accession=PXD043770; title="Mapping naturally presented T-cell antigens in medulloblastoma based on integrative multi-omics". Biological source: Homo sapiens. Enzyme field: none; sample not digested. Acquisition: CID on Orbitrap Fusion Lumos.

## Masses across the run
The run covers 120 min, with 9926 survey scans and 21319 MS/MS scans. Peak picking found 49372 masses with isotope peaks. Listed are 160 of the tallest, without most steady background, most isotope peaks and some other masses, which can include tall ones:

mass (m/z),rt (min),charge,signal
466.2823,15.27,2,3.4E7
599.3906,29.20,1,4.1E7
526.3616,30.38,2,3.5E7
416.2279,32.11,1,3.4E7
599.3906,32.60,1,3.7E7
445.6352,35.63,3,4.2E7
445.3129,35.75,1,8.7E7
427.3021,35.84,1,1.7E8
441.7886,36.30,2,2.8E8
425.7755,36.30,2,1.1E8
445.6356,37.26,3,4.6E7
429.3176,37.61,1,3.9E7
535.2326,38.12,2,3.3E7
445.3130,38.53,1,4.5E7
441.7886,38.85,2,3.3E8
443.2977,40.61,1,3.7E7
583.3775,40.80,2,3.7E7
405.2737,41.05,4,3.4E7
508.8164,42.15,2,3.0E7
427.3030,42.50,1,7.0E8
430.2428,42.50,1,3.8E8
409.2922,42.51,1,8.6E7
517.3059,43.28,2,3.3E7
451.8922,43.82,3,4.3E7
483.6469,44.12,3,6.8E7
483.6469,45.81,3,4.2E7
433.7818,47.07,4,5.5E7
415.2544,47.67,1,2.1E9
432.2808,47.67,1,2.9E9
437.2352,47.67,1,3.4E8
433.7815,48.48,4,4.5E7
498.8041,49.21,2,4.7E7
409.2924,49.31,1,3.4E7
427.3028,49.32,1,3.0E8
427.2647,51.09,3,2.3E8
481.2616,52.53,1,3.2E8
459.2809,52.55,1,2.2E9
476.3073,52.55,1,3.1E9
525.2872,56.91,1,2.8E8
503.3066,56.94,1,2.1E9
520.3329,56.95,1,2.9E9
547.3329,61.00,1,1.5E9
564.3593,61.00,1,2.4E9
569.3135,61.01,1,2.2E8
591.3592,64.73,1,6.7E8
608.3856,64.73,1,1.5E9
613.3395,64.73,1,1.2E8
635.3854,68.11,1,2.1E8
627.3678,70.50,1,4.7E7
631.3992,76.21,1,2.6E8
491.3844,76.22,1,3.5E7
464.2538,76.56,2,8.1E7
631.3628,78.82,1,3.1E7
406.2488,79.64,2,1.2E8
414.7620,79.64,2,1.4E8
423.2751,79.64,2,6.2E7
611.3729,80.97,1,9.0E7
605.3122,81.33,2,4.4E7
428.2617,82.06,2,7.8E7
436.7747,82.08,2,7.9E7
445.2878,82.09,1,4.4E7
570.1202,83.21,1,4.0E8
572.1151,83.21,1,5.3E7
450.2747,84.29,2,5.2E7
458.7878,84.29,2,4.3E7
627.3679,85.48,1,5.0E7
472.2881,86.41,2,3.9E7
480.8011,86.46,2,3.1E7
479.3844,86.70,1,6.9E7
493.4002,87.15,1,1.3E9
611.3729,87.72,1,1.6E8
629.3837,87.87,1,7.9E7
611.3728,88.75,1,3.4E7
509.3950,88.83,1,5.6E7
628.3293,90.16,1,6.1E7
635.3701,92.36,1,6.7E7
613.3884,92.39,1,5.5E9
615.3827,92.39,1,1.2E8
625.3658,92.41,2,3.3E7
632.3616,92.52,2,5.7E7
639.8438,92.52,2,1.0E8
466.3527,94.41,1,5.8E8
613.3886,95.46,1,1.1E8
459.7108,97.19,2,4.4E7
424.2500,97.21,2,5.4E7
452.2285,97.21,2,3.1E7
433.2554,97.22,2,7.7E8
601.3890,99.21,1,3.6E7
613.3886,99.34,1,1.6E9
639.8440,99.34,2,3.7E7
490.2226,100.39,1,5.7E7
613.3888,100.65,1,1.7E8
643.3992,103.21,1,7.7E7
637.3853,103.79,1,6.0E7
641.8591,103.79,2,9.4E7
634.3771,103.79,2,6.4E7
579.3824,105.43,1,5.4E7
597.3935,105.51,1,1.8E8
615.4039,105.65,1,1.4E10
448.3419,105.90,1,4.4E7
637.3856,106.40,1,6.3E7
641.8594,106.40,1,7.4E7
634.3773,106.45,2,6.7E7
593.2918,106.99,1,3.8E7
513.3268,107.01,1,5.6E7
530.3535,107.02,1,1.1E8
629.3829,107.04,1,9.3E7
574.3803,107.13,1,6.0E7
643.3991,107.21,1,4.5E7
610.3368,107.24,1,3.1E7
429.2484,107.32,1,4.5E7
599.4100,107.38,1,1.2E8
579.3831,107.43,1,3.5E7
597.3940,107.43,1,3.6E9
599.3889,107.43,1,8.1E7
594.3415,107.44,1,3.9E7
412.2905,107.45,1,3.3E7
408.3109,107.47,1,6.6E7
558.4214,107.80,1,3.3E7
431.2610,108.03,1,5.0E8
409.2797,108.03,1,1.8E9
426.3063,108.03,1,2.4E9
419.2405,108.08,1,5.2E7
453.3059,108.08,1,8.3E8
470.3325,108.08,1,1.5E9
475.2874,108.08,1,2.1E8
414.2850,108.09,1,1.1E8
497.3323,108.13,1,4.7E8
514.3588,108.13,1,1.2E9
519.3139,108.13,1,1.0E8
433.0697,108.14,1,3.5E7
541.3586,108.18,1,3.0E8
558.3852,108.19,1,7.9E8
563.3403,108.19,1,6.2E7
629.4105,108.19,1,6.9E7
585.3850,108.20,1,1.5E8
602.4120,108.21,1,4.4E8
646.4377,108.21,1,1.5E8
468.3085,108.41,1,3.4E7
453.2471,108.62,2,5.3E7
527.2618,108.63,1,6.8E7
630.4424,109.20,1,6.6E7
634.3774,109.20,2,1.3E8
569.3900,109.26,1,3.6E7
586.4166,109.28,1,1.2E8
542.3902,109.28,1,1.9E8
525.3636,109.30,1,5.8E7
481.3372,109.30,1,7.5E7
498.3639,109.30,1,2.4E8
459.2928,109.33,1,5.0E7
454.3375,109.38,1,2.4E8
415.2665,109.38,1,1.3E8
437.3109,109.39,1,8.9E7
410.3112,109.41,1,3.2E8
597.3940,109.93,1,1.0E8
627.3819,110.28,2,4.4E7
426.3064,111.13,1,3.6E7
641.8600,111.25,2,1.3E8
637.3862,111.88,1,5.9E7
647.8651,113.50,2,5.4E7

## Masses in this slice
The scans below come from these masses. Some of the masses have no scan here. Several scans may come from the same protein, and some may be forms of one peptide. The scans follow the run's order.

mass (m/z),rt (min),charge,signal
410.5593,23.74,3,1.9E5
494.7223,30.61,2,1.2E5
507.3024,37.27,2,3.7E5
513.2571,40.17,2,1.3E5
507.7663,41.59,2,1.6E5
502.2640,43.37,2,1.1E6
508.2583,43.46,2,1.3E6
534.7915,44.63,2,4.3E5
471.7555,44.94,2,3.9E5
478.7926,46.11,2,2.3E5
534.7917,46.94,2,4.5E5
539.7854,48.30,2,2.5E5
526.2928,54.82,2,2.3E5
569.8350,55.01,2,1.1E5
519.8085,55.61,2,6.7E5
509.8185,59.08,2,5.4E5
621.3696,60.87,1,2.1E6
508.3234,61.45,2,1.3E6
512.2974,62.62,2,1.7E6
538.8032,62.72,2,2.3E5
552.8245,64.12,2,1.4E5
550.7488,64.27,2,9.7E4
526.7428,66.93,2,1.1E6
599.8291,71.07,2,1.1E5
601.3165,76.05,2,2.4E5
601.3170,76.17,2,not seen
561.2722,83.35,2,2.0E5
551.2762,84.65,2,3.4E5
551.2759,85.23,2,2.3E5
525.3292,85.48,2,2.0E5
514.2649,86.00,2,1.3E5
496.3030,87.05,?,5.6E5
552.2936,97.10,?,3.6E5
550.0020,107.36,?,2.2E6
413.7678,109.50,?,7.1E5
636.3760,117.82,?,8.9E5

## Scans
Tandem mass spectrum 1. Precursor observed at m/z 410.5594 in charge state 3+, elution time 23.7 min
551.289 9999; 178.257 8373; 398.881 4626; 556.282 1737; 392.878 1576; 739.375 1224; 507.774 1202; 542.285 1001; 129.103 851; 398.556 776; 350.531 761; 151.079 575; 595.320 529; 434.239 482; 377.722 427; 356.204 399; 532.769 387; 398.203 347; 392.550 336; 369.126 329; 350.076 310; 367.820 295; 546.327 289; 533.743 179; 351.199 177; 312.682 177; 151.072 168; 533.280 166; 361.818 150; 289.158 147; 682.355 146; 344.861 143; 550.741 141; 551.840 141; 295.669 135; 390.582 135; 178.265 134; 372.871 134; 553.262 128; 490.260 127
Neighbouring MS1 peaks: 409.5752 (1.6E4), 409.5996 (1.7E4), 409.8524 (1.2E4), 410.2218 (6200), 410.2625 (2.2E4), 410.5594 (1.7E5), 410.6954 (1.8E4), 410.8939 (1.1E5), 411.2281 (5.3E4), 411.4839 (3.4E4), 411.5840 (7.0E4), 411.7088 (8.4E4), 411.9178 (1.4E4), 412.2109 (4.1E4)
Fragment matches: y5 at 595.320, y6 +S at 682.355, y7 +G at 739.375, y8^2+ +K at 434.239, y9^2+ +F at 507.774, y10^2+ +S at 551.289, y5-H2O^2+ at 289.158, y10-H2O^2+ at 542.285
Putative peptide: KSFKGSSGLRY 98%

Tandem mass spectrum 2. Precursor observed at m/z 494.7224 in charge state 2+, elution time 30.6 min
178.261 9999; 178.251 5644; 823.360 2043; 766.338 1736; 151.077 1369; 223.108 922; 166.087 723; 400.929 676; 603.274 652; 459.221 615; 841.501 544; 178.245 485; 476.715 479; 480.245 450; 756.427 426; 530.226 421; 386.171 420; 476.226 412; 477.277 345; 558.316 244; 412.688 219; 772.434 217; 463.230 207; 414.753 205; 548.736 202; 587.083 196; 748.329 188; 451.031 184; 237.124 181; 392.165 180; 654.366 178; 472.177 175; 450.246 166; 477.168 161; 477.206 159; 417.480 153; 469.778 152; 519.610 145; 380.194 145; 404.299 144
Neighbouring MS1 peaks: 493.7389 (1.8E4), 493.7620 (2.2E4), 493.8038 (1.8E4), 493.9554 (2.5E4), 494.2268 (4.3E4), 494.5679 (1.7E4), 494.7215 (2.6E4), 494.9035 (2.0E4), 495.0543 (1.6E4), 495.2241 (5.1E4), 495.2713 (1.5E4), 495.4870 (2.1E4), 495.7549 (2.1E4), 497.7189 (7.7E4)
Fragment matches: y1 +F at 166.087, y2 +G at 223.108, y3 +Y at 386.171, y5 +GS at 530.226, b4 at 459.221, b6 +GS at 603.274, b7 +Y at 766.338, b8 +G at 823.360, b7-H2O at 748.329
Putative peptide: KSNEGSYGF 99%

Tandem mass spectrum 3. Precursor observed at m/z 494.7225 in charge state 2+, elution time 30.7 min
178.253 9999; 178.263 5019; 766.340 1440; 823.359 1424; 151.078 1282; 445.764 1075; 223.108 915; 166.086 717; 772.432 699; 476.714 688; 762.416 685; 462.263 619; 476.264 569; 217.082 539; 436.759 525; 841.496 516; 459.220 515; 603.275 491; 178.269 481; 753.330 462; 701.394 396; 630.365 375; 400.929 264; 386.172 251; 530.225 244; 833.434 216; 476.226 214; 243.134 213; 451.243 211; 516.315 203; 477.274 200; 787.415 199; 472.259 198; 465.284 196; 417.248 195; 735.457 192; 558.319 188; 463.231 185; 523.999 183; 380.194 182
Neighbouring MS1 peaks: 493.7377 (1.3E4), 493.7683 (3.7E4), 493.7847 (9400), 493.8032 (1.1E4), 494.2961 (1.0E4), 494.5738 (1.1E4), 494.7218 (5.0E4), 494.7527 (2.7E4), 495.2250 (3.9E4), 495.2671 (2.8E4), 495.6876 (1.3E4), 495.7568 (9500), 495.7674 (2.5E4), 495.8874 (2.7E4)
The same precursor as scan 2 and at about the same time. The peaks in common include scan 2's b4, b6, b7, b8, y1, y2, y3 and y5.
Fragment matches: y1 +F at 166.086, y2 +G at 223.108, y3 +Y at 386.172, y5 +GS at 530.225, b4 at 459.220, b6 +GS at 603.275, b7 +Y at 766.340, b8 +G at 823.359
Putative peptide: KSNEGSYGF 99%

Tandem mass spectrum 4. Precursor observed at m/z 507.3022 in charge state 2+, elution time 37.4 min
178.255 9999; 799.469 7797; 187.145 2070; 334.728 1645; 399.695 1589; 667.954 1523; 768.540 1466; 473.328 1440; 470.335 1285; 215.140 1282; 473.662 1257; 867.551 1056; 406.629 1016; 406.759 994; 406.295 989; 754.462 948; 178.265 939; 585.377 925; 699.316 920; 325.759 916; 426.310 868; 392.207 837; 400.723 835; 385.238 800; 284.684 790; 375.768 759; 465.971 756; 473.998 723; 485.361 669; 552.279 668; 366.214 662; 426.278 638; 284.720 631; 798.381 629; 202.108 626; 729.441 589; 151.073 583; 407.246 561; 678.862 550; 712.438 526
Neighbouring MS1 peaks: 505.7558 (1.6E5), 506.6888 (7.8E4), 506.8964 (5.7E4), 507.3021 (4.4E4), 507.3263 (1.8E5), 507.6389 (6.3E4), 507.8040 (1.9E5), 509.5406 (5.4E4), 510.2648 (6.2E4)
Fragment matches: y4 at 470.335, y6 +NQ at 712.438, y7 +S at 799.469, b2 +TL at 215.140, a2 at 187.145
Putative peptide: TLSNQPLLK 75%
Probably mixed in: SEVM[Oxidation]GEPHL (2+, m/z 507.73): y3 at 366.214, y5 at 552.279, y6 at 699.316, y7 at 798.381

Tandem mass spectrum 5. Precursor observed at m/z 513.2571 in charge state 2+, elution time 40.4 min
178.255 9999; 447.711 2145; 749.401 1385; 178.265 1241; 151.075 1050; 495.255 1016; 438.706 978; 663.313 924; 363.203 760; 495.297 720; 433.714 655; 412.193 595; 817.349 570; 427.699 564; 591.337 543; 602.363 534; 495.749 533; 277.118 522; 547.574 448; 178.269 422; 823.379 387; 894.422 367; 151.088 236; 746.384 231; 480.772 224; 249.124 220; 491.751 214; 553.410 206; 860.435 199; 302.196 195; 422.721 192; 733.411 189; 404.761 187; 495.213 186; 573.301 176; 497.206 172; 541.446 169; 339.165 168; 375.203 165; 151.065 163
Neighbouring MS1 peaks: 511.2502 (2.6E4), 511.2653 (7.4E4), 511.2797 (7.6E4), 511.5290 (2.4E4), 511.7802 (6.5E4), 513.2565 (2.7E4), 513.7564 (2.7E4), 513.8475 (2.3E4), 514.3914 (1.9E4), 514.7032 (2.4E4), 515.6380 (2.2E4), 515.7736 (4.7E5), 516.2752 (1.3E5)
Fragment matches: y6 at 602.363, y7 +M[Oxidation] at 749.401, y7^2+ at 375.203, b2 +FE at 277.118, b7 at 823.379, b7^2+ at 412.193, b8 +A at 894.422, b8^2+ at 447.711, y8-H2O at 860.435, b8-H2O^2+ at 438.706, a2 at 249.124
Putative peptide: FEM[Oxidation]ATRAAL 99%

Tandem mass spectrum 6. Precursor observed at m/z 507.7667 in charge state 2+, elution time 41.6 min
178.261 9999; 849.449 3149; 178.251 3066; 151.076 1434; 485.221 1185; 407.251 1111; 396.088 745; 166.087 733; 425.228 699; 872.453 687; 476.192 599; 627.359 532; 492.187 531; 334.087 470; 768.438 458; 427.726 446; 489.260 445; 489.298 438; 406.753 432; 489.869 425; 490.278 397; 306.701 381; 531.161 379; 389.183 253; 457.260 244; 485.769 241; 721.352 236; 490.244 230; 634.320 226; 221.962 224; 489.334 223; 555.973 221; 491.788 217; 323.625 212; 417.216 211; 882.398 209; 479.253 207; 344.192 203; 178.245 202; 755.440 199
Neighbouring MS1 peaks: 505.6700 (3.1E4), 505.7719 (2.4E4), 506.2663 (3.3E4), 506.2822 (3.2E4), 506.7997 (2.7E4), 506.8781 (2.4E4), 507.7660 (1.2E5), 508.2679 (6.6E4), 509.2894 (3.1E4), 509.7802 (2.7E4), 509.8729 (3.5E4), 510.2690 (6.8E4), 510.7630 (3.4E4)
Fragment matches: y1 +F at 166.087, y7 at 872.453, b6 at 634.320, b7 +S at 721.352, b8 +K at 849.449, b8^2+ at 425.228, y7-H2O^2+ at 427.726
Putative peptide: AASYIQSKF 95%

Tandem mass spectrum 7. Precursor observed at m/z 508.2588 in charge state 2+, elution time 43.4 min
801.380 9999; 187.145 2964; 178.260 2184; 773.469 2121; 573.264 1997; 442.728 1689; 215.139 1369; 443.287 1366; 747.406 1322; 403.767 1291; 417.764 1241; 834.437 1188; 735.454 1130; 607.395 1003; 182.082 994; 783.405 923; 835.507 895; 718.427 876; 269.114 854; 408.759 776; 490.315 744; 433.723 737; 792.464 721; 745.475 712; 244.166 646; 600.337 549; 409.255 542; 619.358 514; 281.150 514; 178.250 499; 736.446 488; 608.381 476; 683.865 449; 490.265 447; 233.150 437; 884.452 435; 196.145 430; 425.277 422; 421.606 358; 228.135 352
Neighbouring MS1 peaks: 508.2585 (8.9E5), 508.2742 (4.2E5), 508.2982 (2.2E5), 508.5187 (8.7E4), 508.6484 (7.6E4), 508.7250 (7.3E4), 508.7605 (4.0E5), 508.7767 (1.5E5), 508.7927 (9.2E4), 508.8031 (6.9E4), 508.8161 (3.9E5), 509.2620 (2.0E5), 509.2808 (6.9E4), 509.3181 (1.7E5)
Fragment matches: y1 +Y at 182.082, y2 +S at 269.114, y7 at 801.380, b2 +TI at 215.139, b6 at 600.337, b7 +F at 747.406, b8 +S at 834.437, a2 at 187.145, a3 at 244.166
Putative peptide: TIGKEAFSY 99%

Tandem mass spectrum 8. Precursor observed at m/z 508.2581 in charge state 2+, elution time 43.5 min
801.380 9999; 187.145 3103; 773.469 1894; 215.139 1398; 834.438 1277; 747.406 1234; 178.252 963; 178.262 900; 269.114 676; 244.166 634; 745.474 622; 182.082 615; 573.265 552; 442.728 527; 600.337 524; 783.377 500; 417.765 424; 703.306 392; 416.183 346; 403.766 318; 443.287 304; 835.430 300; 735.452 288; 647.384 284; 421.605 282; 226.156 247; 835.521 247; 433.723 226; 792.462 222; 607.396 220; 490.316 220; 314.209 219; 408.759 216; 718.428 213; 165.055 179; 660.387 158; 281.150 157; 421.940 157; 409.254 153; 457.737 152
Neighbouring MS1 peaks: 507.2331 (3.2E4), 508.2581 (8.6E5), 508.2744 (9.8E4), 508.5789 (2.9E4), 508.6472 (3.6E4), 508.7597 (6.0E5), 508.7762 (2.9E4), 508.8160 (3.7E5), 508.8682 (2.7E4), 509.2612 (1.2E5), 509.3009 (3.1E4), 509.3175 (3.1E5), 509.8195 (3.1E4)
The same precursor as scan 7 and at about the same time. Recurring here: that scan's b2, b6, b7, b8, y1, y2 and y7.
Fragment matches: y1 +Y at 182.082, y2 +S at 269.114, y3 +F at 416.183, y7 at 801.380, y8^2+ +I at 457.737, b2 +TI at 215.139, b6 at 600.337, b7 +F at 747.406, b8 +S at 834.438, y7-H2O at 783.377, a2 at 187.145, a3 at 244.166
Putative peptide: TIGKEAFSY 99%

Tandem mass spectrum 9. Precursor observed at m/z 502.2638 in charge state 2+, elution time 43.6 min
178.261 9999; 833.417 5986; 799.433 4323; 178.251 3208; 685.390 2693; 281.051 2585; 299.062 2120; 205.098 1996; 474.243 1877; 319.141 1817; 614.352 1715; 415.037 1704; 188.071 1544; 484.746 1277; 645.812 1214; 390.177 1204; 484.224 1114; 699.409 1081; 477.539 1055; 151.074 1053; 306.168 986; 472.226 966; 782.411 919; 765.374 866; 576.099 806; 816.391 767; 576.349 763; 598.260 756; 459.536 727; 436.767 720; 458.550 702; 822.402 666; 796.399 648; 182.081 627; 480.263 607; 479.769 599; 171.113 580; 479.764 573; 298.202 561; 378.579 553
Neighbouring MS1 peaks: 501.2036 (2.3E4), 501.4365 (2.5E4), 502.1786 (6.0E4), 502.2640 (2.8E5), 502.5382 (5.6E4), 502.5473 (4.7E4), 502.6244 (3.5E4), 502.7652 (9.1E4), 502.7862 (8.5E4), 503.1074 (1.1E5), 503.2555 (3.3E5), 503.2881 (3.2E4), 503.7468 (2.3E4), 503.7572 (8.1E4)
Fragment matches: y1 +W at 205.098, y2 +N at 319.141, y3 +A at 390.177, y7 at 833.417, b2 +AV at 171.113, b6 at 614.352, b7 +A at 685.390, b8 +N at 799.433, y7-NH3 at 816.391, b8-NH3 at 782.411
Putative peptide: AVSKDIANW 99%

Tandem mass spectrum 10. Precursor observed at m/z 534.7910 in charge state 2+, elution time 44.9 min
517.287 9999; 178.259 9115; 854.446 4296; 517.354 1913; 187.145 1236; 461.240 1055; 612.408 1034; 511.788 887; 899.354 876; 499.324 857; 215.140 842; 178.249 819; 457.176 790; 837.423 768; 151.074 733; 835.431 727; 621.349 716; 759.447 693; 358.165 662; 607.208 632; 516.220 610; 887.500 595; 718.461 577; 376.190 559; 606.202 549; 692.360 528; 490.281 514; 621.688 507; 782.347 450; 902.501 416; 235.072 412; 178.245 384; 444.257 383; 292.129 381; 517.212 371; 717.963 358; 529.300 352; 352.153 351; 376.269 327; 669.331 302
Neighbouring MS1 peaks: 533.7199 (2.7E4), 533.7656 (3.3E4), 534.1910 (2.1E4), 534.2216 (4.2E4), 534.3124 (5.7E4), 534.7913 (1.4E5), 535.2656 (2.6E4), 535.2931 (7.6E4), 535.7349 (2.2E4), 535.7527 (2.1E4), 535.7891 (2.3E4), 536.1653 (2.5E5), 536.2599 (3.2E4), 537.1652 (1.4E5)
Fragment matches: y3 +M[Oxidation]QY at 457.176, y5 +VL at 669.331, y7 +GK at 854.446, b2 +TI at 215.140, b5 +GKV at 499.324, b6 +L at 612.408, b7 +M[Oxidation] at 759.447, b8 +Q at 887.500, b8^2+ at 444.257, y2-H2O at 292.129, y7-NH3 at 837.423, a2 at 187.145
Putative peptide: TIGKVLM[Oxidation]QY 99%

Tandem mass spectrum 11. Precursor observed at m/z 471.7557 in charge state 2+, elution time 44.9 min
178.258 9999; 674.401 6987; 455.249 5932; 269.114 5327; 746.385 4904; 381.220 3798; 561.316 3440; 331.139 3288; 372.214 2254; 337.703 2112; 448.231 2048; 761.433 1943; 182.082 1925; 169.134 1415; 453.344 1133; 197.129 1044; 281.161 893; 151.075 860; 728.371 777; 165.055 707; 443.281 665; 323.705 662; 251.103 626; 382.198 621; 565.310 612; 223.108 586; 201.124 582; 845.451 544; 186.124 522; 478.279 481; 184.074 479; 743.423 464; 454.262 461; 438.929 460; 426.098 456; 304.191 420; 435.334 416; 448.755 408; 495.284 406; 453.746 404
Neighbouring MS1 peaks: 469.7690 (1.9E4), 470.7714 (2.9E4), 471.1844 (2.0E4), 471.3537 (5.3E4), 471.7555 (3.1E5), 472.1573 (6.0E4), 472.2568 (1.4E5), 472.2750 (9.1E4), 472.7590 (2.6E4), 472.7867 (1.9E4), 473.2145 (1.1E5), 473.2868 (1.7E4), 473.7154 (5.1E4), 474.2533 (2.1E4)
Fragment matches: y1 +Y at 182.082, y2 +S at 269.114, y3 +L at 382.198, y4 +I at 495.284, y7 +GGH at 746.385, y8 +V at 845.451, b2 +PV at 197.129, b5 +GGH at 448.231, b6 +I at 561.316, b6^2+ at 281.161, b7 +L at 674.401, b7^2+ at 337.703, b8 +S at 761.433, b8^2+ at 381.220, y2-H2O at 251.103, y7-H2O at 728.371, b8-H2O at 743.423, b8-H2O^2+ at 372.214, a2 at 169.134, internal LS at 201.124
Putative peptide: PVGGHILSY 75%; else PVGGHIISY 25%
Leucine and isoleucine cannot be told apart here.

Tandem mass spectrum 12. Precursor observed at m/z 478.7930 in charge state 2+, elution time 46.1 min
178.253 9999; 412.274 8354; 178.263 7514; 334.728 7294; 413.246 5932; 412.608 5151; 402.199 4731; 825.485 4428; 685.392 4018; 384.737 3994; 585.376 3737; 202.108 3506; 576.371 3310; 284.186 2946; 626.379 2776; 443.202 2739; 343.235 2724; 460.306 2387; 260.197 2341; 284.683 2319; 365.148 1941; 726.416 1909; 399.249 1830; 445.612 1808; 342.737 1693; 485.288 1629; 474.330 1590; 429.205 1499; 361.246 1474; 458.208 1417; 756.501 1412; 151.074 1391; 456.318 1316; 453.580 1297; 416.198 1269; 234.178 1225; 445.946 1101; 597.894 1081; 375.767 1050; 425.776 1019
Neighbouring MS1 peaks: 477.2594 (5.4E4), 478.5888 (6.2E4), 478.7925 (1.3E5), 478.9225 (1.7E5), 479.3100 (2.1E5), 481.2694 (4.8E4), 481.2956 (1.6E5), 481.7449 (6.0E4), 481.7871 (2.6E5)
Fragment matches: y7 at 756.501, b7 at 726.416, b8 +V at 825.485, b8^2+ at 413.246
Putative peptide: AEVAKNLVL 45%

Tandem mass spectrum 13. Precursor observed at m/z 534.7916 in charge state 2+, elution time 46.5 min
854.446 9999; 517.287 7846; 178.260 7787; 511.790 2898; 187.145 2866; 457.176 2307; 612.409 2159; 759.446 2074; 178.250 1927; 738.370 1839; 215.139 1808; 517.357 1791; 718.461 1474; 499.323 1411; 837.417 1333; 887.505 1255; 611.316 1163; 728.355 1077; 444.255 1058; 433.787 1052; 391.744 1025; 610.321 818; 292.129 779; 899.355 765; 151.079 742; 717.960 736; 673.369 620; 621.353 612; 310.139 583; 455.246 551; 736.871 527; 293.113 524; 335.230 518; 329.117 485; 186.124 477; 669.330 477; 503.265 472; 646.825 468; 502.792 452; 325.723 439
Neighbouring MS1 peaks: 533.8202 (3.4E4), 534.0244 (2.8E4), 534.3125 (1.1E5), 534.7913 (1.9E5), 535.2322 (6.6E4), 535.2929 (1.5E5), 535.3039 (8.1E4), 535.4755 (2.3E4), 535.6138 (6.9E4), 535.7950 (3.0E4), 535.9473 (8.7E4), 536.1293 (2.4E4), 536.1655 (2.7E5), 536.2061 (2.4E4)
Same precursor as scan 10, but 2 min later. Recurring here: that scan's b5, b6, b7, b8, b8^2+, y3, y5 and y7.
Fragment matches: y2 +QY at 310.139, y3 +M[Oxidation] at 457.176, y5 +VL at 669.330, y7 +GK at 854.446, b2 +TI at 215.139, b5 +GKV at 499.323, b6 +L at 612.409, b7 +M[Oxidation] at 759.446, b8 +Q at 887.505, b8^2+ at 444.255, y2-H2O at 292.129, y2-NH3 at 293.113, y7-NH3 at 837.417, a2 at 187.145, precursor-CH4SO^2+ at 502.792, internal GK at 186.124
Putative peptide: TIGKVLM[Oxidation]QY 99%

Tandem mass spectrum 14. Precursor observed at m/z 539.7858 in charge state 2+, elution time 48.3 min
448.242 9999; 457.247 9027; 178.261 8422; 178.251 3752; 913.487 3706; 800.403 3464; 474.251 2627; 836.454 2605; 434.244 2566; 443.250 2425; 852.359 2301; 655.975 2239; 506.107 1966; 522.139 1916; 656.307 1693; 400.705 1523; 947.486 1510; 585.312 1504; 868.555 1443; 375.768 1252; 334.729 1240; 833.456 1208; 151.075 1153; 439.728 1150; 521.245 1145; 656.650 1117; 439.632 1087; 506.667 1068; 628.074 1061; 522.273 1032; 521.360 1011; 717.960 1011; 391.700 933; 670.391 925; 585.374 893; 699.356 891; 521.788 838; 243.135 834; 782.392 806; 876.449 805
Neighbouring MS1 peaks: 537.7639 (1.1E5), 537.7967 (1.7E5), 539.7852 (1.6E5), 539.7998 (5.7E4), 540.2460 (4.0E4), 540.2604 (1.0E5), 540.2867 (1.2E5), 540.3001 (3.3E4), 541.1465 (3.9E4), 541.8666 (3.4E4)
Fragment matches: b5 at 585.312, b6 +N at 699.356, b7 +T at 800.403, b7^2+ at 400.705, b8 +L at 913.487, b8^2+ at 457.247, b7-H2O at 782.392, b7-H2O^2+ at 391.700, b8-H2O^2+ at 448.242
Putative peptide: RSNNINTLF 98%

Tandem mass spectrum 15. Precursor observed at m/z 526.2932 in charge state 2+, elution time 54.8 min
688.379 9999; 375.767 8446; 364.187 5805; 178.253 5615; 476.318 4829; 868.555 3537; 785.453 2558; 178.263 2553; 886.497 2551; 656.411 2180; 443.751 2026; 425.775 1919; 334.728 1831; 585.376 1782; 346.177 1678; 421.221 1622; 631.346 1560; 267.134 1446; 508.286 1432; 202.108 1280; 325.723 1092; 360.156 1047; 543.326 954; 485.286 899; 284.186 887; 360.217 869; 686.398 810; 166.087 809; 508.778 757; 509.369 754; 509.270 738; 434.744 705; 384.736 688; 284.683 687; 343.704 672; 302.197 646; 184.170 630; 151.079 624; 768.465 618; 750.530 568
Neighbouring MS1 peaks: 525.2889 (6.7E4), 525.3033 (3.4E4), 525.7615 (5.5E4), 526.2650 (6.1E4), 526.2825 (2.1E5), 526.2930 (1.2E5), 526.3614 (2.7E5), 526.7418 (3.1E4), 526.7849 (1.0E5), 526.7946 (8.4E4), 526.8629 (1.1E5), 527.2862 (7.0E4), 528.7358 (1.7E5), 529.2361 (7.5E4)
Fragment matches: y1 +F at 166.087, y2 +T at 267.134, b5 at 543.326, b6 +L at 656.411, b7 +E at 785.453, b8 +T at 886.497, b8^2+ at 443.751, b8-H2O^2+ at 434.744
Putative peptide: RVSVTLETF 99%

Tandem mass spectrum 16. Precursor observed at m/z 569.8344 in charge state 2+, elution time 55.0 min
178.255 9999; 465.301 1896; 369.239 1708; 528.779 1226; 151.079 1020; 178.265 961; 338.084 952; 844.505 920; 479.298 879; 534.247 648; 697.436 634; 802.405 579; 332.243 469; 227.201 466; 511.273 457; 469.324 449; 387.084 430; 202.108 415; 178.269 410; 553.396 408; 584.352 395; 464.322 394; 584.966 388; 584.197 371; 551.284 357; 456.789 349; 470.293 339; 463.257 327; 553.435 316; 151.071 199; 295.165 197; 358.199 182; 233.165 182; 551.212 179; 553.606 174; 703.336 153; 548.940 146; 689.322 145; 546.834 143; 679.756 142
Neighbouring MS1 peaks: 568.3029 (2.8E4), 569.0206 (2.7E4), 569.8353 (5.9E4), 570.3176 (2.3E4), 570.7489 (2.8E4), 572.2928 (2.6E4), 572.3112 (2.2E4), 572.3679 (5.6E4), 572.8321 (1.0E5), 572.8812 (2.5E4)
Fragment matches: y2 +LY at 295.165, b4 at 469.324, b5 +D at 584.352, b6 +L at 697.436, b7 +F at 844.505, b8^2+ +L at 479.298, b8-H2O^2+ at 470.293
Putative peptide: RLAKDLFLY 90%

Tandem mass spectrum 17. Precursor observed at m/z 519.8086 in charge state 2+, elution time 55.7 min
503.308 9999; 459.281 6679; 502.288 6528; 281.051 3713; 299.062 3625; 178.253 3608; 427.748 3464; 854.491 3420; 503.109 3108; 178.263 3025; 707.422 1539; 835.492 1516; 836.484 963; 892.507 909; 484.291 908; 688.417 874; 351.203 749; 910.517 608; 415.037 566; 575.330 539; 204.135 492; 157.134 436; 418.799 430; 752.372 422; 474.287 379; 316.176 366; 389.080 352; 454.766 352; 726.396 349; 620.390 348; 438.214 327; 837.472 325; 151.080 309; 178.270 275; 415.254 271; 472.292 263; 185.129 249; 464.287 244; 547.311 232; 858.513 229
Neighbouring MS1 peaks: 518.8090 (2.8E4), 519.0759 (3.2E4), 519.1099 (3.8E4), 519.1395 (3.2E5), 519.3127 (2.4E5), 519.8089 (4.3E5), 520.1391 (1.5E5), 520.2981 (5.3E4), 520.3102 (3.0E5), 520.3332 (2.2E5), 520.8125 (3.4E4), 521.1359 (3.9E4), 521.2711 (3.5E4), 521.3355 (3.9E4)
Fragment matches: y2 +GK at 204.135, y3 +F at 351.203, y4 +I at 464.287, y5 +R at 620.390, y6 +S at 707.422, y7 +F at 854.491, y7^2+ at 427.748, y8^2+ +L at 484.291, b2 +AL at 185.129, b5 +FSR at 575.330, b6 +I at 688.417, b7 +F at 835.492, b8 +G at 892.507, y7-H2O at 836.484, y7-NH3 at 837.472, a2 at 157.134, internal RIFG at 474.287
Putative peptide: ALFSRIFGK 99%

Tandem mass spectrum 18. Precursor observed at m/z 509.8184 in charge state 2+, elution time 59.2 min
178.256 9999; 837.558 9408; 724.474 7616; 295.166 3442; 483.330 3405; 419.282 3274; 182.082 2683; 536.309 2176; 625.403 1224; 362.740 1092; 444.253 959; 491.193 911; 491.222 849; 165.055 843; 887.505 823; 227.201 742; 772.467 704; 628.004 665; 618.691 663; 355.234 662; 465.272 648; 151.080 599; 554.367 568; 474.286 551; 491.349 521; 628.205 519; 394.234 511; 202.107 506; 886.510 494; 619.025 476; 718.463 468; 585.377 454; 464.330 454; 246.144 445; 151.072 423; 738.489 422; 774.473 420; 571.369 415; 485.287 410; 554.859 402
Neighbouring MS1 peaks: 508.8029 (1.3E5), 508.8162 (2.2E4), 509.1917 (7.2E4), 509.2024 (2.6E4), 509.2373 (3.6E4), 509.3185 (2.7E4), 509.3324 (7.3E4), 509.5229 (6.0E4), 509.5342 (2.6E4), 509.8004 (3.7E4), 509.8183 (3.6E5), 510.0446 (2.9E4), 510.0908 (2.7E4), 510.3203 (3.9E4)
Fragment matches: y1 +Y at 182.082, y2 +L at 295.166, y3 +V at 394.234, y4 +A at 465.272, y5 +A at 536.309, b5 at 483.330, b6 +A at 554.367, b7 +A at 625.403, b8 +V at 724.474, b8^2+ at 362.740, b9 +L at 837.558, b9^2+ at 419.282, internal LAAV at 355.234
Putative peptide: KLAAVAAVLY 99%

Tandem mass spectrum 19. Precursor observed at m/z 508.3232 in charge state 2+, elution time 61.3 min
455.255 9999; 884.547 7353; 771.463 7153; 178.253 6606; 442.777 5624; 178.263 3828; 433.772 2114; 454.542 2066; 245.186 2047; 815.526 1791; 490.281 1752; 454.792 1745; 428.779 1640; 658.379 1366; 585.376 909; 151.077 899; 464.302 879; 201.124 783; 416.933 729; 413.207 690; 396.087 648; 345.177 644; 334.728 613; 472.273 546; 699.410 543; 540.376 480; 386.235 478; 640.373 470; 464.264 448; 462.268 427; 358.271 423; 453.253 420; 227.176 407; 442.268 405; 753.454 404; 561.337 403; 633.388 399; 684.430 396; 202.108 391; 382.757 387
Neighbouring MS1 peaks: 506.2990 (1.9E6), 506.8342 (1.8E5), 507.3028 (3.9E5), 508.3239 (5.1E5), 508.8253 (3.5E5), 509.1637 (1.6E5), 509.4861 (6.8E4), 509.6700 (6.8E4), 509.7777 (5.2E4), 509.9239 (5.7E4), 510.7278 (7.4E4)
Fragment matches: y2 +LL at 245.186, y3 +L at 358.271, y7 at 815.526, b2 +LS at 201.124, b6 at 658.379, b7 +L at 771.463, b7^2+ at 386.235, b8 +L at 884.547, b8^2+ at 442.777, y2-H2O at 227.176, y5-H2O at 540.376, b6-H2O at 640.373, b7-H2O at 753.454, b8-H2O^2+ at 433.772, internal SEK at 345.177
Putative peptide: LSEKTVLLL 45%; else TVTLKDLLL 45%
More than one sequence is compatible with the scan.

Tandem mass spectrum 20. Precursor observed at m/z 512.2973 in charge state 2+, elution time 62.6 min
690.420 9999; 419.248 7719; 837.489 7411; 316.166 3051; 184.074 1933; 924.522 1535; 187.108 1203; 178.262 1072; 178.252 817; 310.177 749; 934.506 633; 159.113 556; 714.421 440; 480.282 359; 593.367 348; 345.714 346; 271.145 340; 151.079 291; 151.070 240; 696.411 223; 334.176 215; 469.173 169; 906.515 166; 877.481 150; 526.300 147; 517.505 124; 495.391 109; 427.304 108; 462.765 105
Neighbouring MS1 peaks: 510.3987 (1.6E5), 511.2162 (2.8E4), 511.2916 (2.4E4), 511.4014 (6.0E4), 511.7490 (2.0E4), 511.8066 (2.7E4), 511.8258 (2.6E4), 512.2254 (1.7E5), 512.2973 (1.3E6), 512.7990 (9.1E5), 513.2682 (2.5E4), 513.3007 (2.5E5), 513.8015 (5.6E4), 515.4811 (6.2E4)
Fragment matches: y2 +YK at 310.177, y4 +GI at 480.282, y5 +I at 593.367, y6 +P at 690.420, y6^2+ at 345.714, y7 +F at 837.489, y7^2+ at 419.248, y8 +S at 924.522, y8^2+ at 462.765, b2 +VS at 187.108, b3 +F at 334.176, b7 at 714.421, b8 +Y at 877.481, y8-H2O at 906.515, b3-H2O at 316.166, b5-H2O at 526.300, b7-H2O at 696.411, a2 at 159.113
Putative peptide: VSFPIGIYK 99%

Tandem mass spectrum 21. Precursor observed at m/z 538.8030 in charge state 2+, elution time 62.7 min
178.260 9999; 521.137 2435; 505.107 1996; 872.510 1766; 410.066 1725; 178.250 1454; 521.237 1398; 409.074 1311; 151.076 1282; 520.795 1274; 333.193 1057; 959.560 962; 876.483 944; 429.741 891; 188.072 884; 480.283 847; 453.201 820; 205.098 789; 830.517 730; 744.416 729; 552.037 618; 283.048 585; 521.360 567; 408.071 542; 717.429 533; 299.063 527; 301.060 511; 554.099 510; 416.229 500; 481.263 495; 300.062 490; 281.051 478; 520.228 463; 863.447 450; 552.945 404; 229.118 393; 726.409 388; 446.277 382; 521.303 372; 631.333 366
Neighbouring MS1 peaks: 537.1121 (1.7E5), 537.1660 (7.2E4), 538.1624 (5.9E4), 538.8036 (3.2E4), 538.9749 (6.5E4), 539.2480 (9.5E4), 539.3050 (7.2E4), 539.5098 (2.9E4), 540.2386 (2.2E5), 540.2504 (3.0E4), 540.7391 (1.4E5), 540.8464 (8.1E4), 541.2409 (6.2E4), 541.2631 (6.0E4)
Fragment matches: y1 +W at 205.098, y2 +K at 333.193, y3 +L at 446.277, y7 at 876.483, b6 at 631.333, b7 +L at 744.416, b8 +K at 872.510, y7-H2O^2+ at 429.741, b7-H2O at 726.409
Putative peptide: LSSTEILKW 99%

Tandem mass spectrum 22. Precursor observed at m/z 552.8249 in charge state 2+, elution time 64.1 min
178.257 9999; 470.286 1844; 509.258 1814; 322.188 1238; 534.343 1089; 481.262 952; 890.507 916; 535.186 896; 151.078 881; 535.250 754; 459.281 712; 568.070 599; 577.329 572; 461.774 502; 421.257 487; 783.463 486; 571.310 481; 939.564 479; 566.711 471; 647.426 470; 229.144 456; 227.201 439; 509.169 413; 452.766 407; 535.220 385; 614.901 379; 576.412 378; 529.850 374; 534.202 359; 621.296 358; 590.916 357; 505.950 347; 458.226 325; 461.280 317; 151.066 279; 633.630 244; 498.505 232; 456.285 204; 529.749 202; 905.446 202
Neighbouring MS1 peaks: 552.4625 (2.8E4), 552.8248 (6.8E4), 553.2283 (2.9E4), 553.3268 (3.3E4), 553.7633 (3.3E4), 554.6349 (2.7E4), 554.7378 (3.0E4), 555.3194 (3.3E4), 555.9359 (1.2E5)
Fragment matches: y2 +RF at 322.188, y3 +V at 421.257, y4 +L at 534.343, y5 +I at 647.426, y7 +NE at 890.507, b4 at 458.226, b5 +I at 571.310, b7 +LV at 783.463, b8 +R at 939.564, b8^2+ at 470.286, b8-H2O^2+ at 461.280, b8-NH3^2+ at 461.774
Putative peptide: ITNEILVRF 99%

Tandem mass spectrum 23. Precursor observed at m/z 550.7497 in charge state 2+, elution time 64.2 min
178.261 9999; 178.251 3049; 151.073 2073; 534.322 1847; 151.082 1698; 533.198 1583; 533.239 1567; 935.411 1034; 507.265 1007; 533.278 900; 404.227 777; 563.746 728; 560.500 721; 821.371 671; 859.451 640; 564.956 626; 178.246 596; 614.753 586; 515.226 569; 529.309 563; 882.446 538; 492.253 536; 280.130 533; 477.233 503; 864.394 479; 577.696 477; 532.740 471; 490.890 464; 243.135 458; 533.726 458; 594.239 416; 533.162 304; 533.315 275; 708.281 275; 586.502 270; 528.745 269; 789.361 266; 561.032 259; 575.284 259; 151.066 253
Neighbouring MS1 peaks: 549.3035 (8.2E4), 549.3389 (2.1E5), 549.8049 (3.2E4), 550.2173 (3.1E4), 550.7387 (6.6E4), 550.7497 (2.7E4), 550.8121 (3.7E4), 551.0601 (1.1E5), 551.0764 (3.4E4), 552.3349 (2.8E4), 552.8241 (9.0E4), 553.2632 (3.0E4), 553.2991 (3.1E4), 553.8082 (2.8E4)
Fragment matches: y2 +NF at 280.130, y4 +NL at 507.265, b5 at 594.239, b6 +N at 708.281, b7 +L at 821.371, b8 +N at 935.411
Putative peptide: FETDTNLNF 90%

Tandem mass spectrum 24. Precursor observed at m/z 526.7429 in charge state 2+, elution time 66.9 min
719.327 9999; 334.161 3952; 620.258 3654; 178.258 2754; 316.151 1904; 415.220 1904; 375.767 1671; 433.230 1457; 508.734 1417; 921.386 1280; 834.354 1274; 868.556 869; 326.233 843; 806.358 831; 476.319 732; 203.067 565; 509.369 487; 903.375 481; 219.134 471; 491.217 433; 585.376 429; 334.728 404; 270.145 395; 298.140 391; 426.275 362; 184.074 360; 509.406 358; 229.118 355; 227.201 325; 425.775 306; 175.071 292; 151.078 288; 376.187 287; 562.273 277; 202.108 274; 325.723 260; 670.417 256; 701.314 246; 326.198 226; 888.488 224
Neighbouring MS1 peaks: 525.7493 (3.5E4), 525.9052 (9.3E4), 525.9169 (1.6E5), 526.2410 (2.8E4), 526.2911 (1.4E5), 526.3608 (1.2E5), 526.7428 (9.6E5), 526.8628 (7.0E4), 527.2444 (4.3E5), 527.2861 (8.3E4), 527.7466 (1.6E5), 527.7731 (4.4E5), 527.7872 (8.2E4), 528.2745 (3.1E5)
Fragment matches: y2 +SL at 219.134, y3 +D at 334.161, y4 +V at 433.230, y5 +E at 562.273, b2 +VE at 229.118, b3 +F at 376.187, b4 +D at 491.217, b5 +E at 620.258, b6 +V at 719.327, b7 +D at 834.354, b8 +S at 921.386, y3-H2O at 316.151, y4-H2O at 415.220, y7-H2O at 806.358, b6-H2O at 701.314, b8-H2O at 903.375, internal DS-CO at 175.071, internal DS at 203.067
Putative peptide: VEFDEVDSL 99%

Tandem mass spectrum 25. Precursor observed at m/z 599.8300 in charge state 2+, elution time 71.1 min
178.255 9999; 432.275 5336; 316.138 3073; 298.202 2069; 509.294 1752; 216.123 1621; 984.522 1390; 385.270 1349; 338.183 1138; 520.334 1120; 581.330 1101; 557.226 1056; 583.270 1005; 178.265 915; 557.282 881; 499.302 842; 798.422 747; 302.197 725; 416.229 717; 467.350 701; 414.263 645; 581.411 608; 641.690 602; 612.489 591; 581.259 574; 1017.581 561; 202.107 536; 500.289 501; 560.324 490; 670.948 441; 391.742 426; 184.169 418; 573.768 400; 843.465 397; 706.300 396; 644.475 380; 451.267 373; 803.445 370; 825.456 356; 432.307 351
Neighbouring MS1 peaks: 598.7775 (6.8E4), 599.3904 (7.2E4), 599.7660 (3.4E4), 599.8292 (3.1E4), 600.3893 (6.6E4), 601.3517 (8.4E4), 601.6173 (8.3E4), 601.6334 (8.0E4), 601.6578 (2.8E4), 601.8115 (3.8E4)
Fragment matches: y2 +RY at 338.183, y3 +L at 451.267, y6 +SM[Oxidation]L at 798.422, y8 +SV at 984.522, b9 at 1017.581, b9^2+ at 509.294, b8-H2O at 843.465, b9-H2O^2+ at 500.289
Putative peptide: TLSVSM[Oxidation]LLRY 80%

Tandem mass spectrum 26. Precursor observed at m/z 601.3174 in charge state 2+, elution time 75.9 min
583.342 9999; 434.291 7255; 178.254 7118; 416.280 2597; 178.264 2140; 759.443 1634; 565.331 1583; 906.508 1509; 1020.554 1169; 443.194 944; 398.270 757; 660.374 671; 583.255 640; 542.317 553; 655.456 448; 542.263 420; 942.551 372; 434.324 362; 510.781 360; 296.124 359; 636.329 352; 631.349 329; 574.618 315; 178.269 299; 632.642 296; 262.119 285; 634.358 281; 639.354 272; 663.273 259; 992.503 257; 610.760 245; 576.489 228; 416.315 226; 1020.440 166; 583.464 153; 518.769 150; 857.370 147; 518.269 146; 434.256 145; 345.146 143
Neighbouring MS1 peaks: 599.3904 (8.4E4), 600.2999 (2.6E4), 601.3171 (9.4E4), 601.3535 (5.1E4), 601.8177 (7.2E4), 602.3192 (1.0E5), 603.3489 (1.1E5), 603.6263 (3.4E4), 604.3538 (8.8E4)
Fragment matches: y2 +NY at 296.124, y3 +F at 443.194, y4 +V at 542.263, b6 at 660.374, b7 +V at 759.443, b8 +F at 906.508, b9 +N at 1020.554, b9^2+ at 510.781
Putative peptide: KLGFDVVFNY 90%

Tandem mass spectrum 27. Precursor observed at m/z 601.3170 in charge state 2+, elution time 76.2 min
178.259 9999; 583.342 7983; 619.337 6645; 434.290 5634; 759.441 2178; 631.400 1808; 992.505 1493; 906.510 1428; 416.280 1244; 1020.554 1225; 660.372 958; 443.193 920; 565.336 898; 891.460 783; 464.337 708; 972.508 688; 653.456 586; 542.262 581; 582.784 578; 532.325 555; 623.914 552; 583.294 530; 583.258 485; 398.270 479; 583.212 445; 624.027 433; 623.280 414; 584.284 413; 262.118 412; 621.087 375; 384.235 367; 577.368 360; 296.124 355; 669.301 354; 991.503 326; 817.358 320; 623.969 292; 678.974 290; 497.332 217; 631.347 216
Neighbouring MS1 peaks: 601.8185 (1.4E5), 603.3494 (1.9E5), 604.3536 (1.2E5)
Same precursor as scan 26 and at about the same time. Shared peaks include that scan's b6, b7, b8, b9, y2, y3 and y4.
Fragment matches: y2 +NY at 296.124, y3 +F at 443.193, y4 +V at 542.262, b6 at 660.372, b7 +V at 759.441, b8 +F at 906.510, b9 +N at 1020.554
Putative peptide: KLGFDVVFNY 90%

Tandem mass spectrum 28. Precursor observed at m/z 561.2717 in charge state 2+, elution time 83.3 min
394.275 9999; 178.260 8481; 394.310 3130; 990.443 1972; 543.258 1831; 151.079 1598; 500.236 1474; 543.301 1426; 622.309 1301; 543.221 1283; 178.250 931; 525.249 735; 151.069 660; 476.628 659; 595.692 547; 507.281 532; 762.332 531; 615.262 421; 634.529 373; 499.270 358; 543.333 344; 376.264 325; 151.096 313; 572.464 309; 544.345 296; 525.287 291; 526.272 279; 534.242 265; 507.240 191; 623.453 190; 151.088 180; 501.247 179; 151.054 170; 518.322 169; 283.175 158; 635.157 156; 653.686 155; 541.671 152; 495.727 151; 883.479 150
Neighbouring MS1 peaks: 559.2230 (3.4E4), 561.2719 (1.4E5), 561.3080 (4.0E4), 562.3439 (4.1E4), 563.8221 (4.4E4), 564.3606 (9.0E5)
Fragment matches: y4 at 507.281, y5 +D at 622.309, b5 at 500.236, b6 +D at 615.262, b7 +F at 762.332, b9 +DI at 990.443
Putative peptide: AEADIDFDII 90%

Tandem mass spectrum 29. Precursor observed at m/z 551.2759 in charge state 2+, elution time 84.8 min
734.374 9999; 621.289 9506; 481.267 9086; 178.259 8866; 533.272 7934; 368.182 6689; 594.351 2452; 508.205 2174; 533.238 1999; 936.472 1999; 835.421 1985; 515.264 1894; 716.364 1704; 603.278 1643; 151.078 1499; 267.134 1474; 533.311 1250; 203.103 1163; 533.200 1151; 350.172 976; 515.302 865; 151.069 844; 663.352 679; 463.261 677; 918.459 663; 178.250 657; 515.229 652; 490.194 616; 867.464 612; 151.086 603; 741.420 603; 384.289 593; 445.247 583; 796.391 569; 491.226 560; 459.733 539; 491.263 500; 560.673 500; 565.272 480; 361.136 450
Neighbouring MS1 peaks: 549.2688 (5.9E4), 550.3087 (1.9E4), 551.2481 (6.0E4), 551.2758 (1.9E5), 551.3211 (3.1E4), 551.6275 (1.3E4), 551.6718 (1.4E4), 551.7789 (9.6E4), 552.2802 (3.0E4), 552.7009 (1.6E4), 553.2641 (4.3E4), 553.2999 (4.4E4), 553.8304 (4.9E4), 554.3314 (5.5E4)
Fragment matches: y2 +TF at 267.134, y3 +T at 368.182, y4 +L at 481.267, y5 +L at 594.351, y6 +F at 741.420, b4 at 361.136, b5 +F at 508.205, b6 +L at 621.289, b7 +L at 734.374, b8 +T at 835.421, b9 +T at 936.472, y3-H2O at 350.172, y8-H2O at 867.464, b5-H2O at 490.194, b6-H2O at 603.278, b7-H2O at 716.364, b9-H2O at 918.459, internal TT at 203.103
Putative peptide: SEGSFLLTTF 99%

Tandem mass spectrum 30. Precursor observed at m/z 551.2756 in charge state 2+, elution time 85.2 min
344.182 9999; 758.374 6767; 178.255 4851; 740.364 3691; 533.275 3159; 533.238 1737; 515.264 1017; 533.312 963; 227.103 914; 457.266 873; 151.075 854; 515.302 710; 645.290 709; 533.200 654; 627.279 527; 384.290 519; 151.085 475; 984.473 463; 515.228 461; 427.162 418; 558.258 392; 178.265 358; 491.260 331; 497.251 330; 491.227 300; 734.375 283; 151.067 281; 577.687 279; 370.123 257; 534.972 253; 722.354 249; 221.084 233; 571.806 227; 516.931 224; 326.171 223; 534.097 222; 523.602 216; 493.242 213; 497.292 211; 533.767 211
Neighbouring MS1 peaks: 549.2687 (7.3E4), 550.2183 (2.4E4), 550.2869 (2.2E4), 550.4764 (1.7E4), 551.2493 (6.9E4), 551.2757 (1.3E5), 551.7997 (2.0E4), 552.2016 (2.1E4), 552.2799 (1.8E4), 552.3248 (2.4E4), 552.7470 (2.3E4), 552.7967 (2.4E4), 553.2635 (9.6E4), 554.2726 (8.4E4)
Fragment matches: y3 +PEV at 344.182, y4 +I at 457.266, b4 at 558.258, b5 +S at 645.290, b6 +I at 758.374, b8 +PE at 984.473, y3-H2O at 326.171, b3-H2O at 427.162, b5-H2O at 627.279, b6-H2O at 740.364, internal PE at 227.103
Putative peptide: EEWLSIPEV 99%

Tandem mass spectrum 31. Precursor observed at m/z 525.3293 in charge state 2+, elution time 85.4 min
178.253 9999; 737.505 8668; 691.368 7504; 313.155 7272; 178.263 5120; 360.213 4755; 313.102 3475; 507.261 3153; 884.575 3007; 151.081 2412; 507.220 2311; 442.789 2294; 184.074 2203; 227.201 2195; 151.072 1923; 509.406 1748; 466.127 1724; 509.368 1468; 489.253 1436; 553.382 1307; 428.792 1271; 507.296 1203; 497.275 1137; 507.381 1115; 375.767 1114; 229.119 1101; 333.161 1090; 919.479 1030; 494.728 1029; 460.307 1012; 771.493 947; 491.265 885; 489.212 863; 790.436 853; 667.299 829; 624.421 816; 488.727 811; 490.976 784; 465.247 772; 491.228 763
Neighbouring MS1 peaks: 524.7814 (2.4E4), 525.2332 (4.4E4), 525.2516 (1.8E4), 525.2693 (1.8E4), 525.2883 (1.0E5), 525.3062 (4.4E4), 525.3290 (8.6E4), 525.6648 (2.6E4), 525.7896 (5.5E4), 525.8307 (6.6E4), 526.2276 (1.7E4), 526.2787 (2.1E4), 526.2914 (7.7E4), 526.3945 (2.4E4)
Fragment matches: y2 +FF at 313.155, y4 +AI at 497.275, b5 at 553.382, b6 +A at 624.421, b7 +I at 737.505, b8 +F at 884.575, b8^2+ at 442.789
Putative peptide: VARLIAIFF 98%
Probably mixed in: TETVFIVEI (2+, m/z 525.79): y3 at 360.213, b6 at 691.368, b7 at 790.436, b8 at 919.479

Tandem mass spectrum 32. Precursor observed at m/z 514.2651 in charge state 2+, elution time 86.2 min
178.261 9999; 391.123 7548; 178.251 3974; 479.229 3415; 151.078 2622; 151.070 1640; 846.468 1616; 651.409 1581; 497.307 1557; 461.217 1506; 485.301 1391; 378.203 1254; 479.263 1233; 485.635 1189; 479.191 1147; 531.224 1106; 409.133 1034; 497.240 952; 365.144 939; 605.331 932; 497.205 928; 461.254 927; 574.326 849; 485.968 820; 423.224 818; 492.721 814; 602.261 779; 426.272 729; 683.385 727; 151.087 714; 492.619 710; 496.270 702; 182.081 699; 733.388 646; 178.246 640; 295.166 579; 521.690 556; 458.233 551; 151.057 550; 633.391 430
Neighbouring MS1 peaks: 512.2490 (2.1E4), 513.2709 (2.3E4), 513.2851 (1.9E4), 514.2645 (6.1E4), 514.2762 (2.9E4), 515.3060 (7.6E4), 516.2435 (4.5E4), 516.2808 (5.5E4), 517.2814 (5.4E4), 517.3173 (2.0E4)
Fragment matches: y1 +Y at 182.081, y3 +WY at 531.224, y4 +A at 602.261, b5 at 426.272, b6 +A at 497.307, b7 +W at 683.385
Putative peptide: AAGLLAWYY 85%

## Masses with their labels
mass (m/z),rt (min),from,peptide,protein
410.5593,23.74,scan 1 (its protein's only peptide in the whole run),KSFKGSSGLRY,ZNF628 (rests on one peptide)
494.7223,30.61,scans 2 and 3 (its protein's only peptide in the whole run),KSNEGSYGF,PREX2 (rests on one peptide)
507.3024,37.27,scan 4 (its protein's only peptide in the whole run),TLSNQPLLK (uncertain),"CCAR2, if the peptide is right (rests on one peptide)"
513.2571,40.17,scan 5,FEM[Oxidation]ATRAAL,RHOA
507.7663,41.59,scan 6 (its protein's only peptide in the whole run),AASYIQSKF,GNAI2 (rests on one peptide)
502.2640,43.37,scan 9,AVSKDIANW,PRPF6
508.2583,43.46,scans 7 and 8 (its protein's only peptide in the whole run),TIGKEAFSY,TRAPPC8 (rests on one peptide)
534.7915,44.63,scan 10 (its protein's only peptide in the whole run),TIGKVLM[Oxidation]QY,UNC13B (rests on one peptide)
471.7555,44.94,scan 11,PVGGHILSY (I or L uncertain),MYO1C (or a close relative)
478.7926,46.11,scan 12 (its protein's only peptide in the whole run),AEVAKNLVL (only a guess),"UBA7, if the peptide is right (rests on one peptide)"
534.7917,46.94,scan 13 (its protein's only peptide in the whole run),TIGKVLM[Oxidation]QY,UNC13B (rests on one peptide)
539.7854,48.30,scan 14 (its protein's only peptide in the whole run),RSNNINTLF,BBS2 (rests on one peptide)
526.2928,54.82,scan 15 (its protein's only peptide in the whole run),RVSVTLETF,USP33 (rests on one peptide)
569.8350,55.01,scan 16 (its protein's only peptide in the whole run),RLAKDLFLY,DOP1A (rests on one peptide)
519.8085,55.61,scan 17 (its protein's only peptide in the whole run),ALFSRIFGK,ARF5 (rests on one peptide)
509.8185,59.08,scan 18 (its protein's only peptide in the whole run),KLAAVAAVLY,ABHD2 (rests on one peptide)
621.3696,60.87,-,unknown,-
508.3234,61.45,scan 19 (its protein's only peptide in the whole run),LSEKTVLLL (only a guess),"CD59, if the peptide is right (rests on one peptide)"
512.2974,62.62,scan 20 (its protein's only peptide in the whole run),VSFPIGIYK,LRRC20 (rests on one peptide)
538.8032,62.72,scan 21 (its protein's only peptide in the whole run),LSSTEILKW,NF1 (rests on one peptide)
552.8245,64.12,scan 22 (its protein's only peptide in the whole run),ITNEILVRF,LMOD1 (rests on one peptide)
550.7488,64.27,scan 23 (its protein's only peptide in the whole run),FETDTNLNF,TRAC (or a close relative) (rests on one peptide)
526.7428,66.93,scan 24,VEFDEVDSL,EIF4H
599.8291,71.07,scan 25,TLSVSM[Oxidation]LLRY (uncertain),"TMEM259, if the peptide is right"
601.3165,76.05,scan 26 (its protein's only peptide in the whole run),KLGFDVVFNY,PTGR1 (rests on one peptide)
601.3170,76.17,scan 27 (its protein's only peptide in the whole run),KLGFDVVFNY,PTGR1 (rests on one peptide)
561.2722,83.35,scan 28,AEADIDFDII,FLNA (or a close relative)
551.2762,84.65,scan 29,SEGSFLLTTF,NONO
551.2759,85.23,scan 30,EEWLSIPEV,PRPF6
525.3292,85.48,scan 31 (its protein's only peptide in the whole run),VARLIAIFF,SLC43A3 (rests on one peptide)
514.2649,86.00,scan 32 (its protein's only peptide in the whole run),AAGLLAWYY,HMOX2 (rests on one peptide)
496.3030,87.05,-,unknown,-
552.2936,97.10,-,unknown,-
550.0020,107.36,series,"probably an ethoxylated polymer, in a series 44.026 Da apart in neutral mass",-
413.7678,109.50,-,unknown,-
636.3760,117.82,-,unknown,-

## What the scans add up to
- Scans 9 and 30: 2 peptides of Pre-mRNA-processing factor 6 (PRPF6, O94906). These scans cover residues 155-163 and 914-922 of its 941 residues.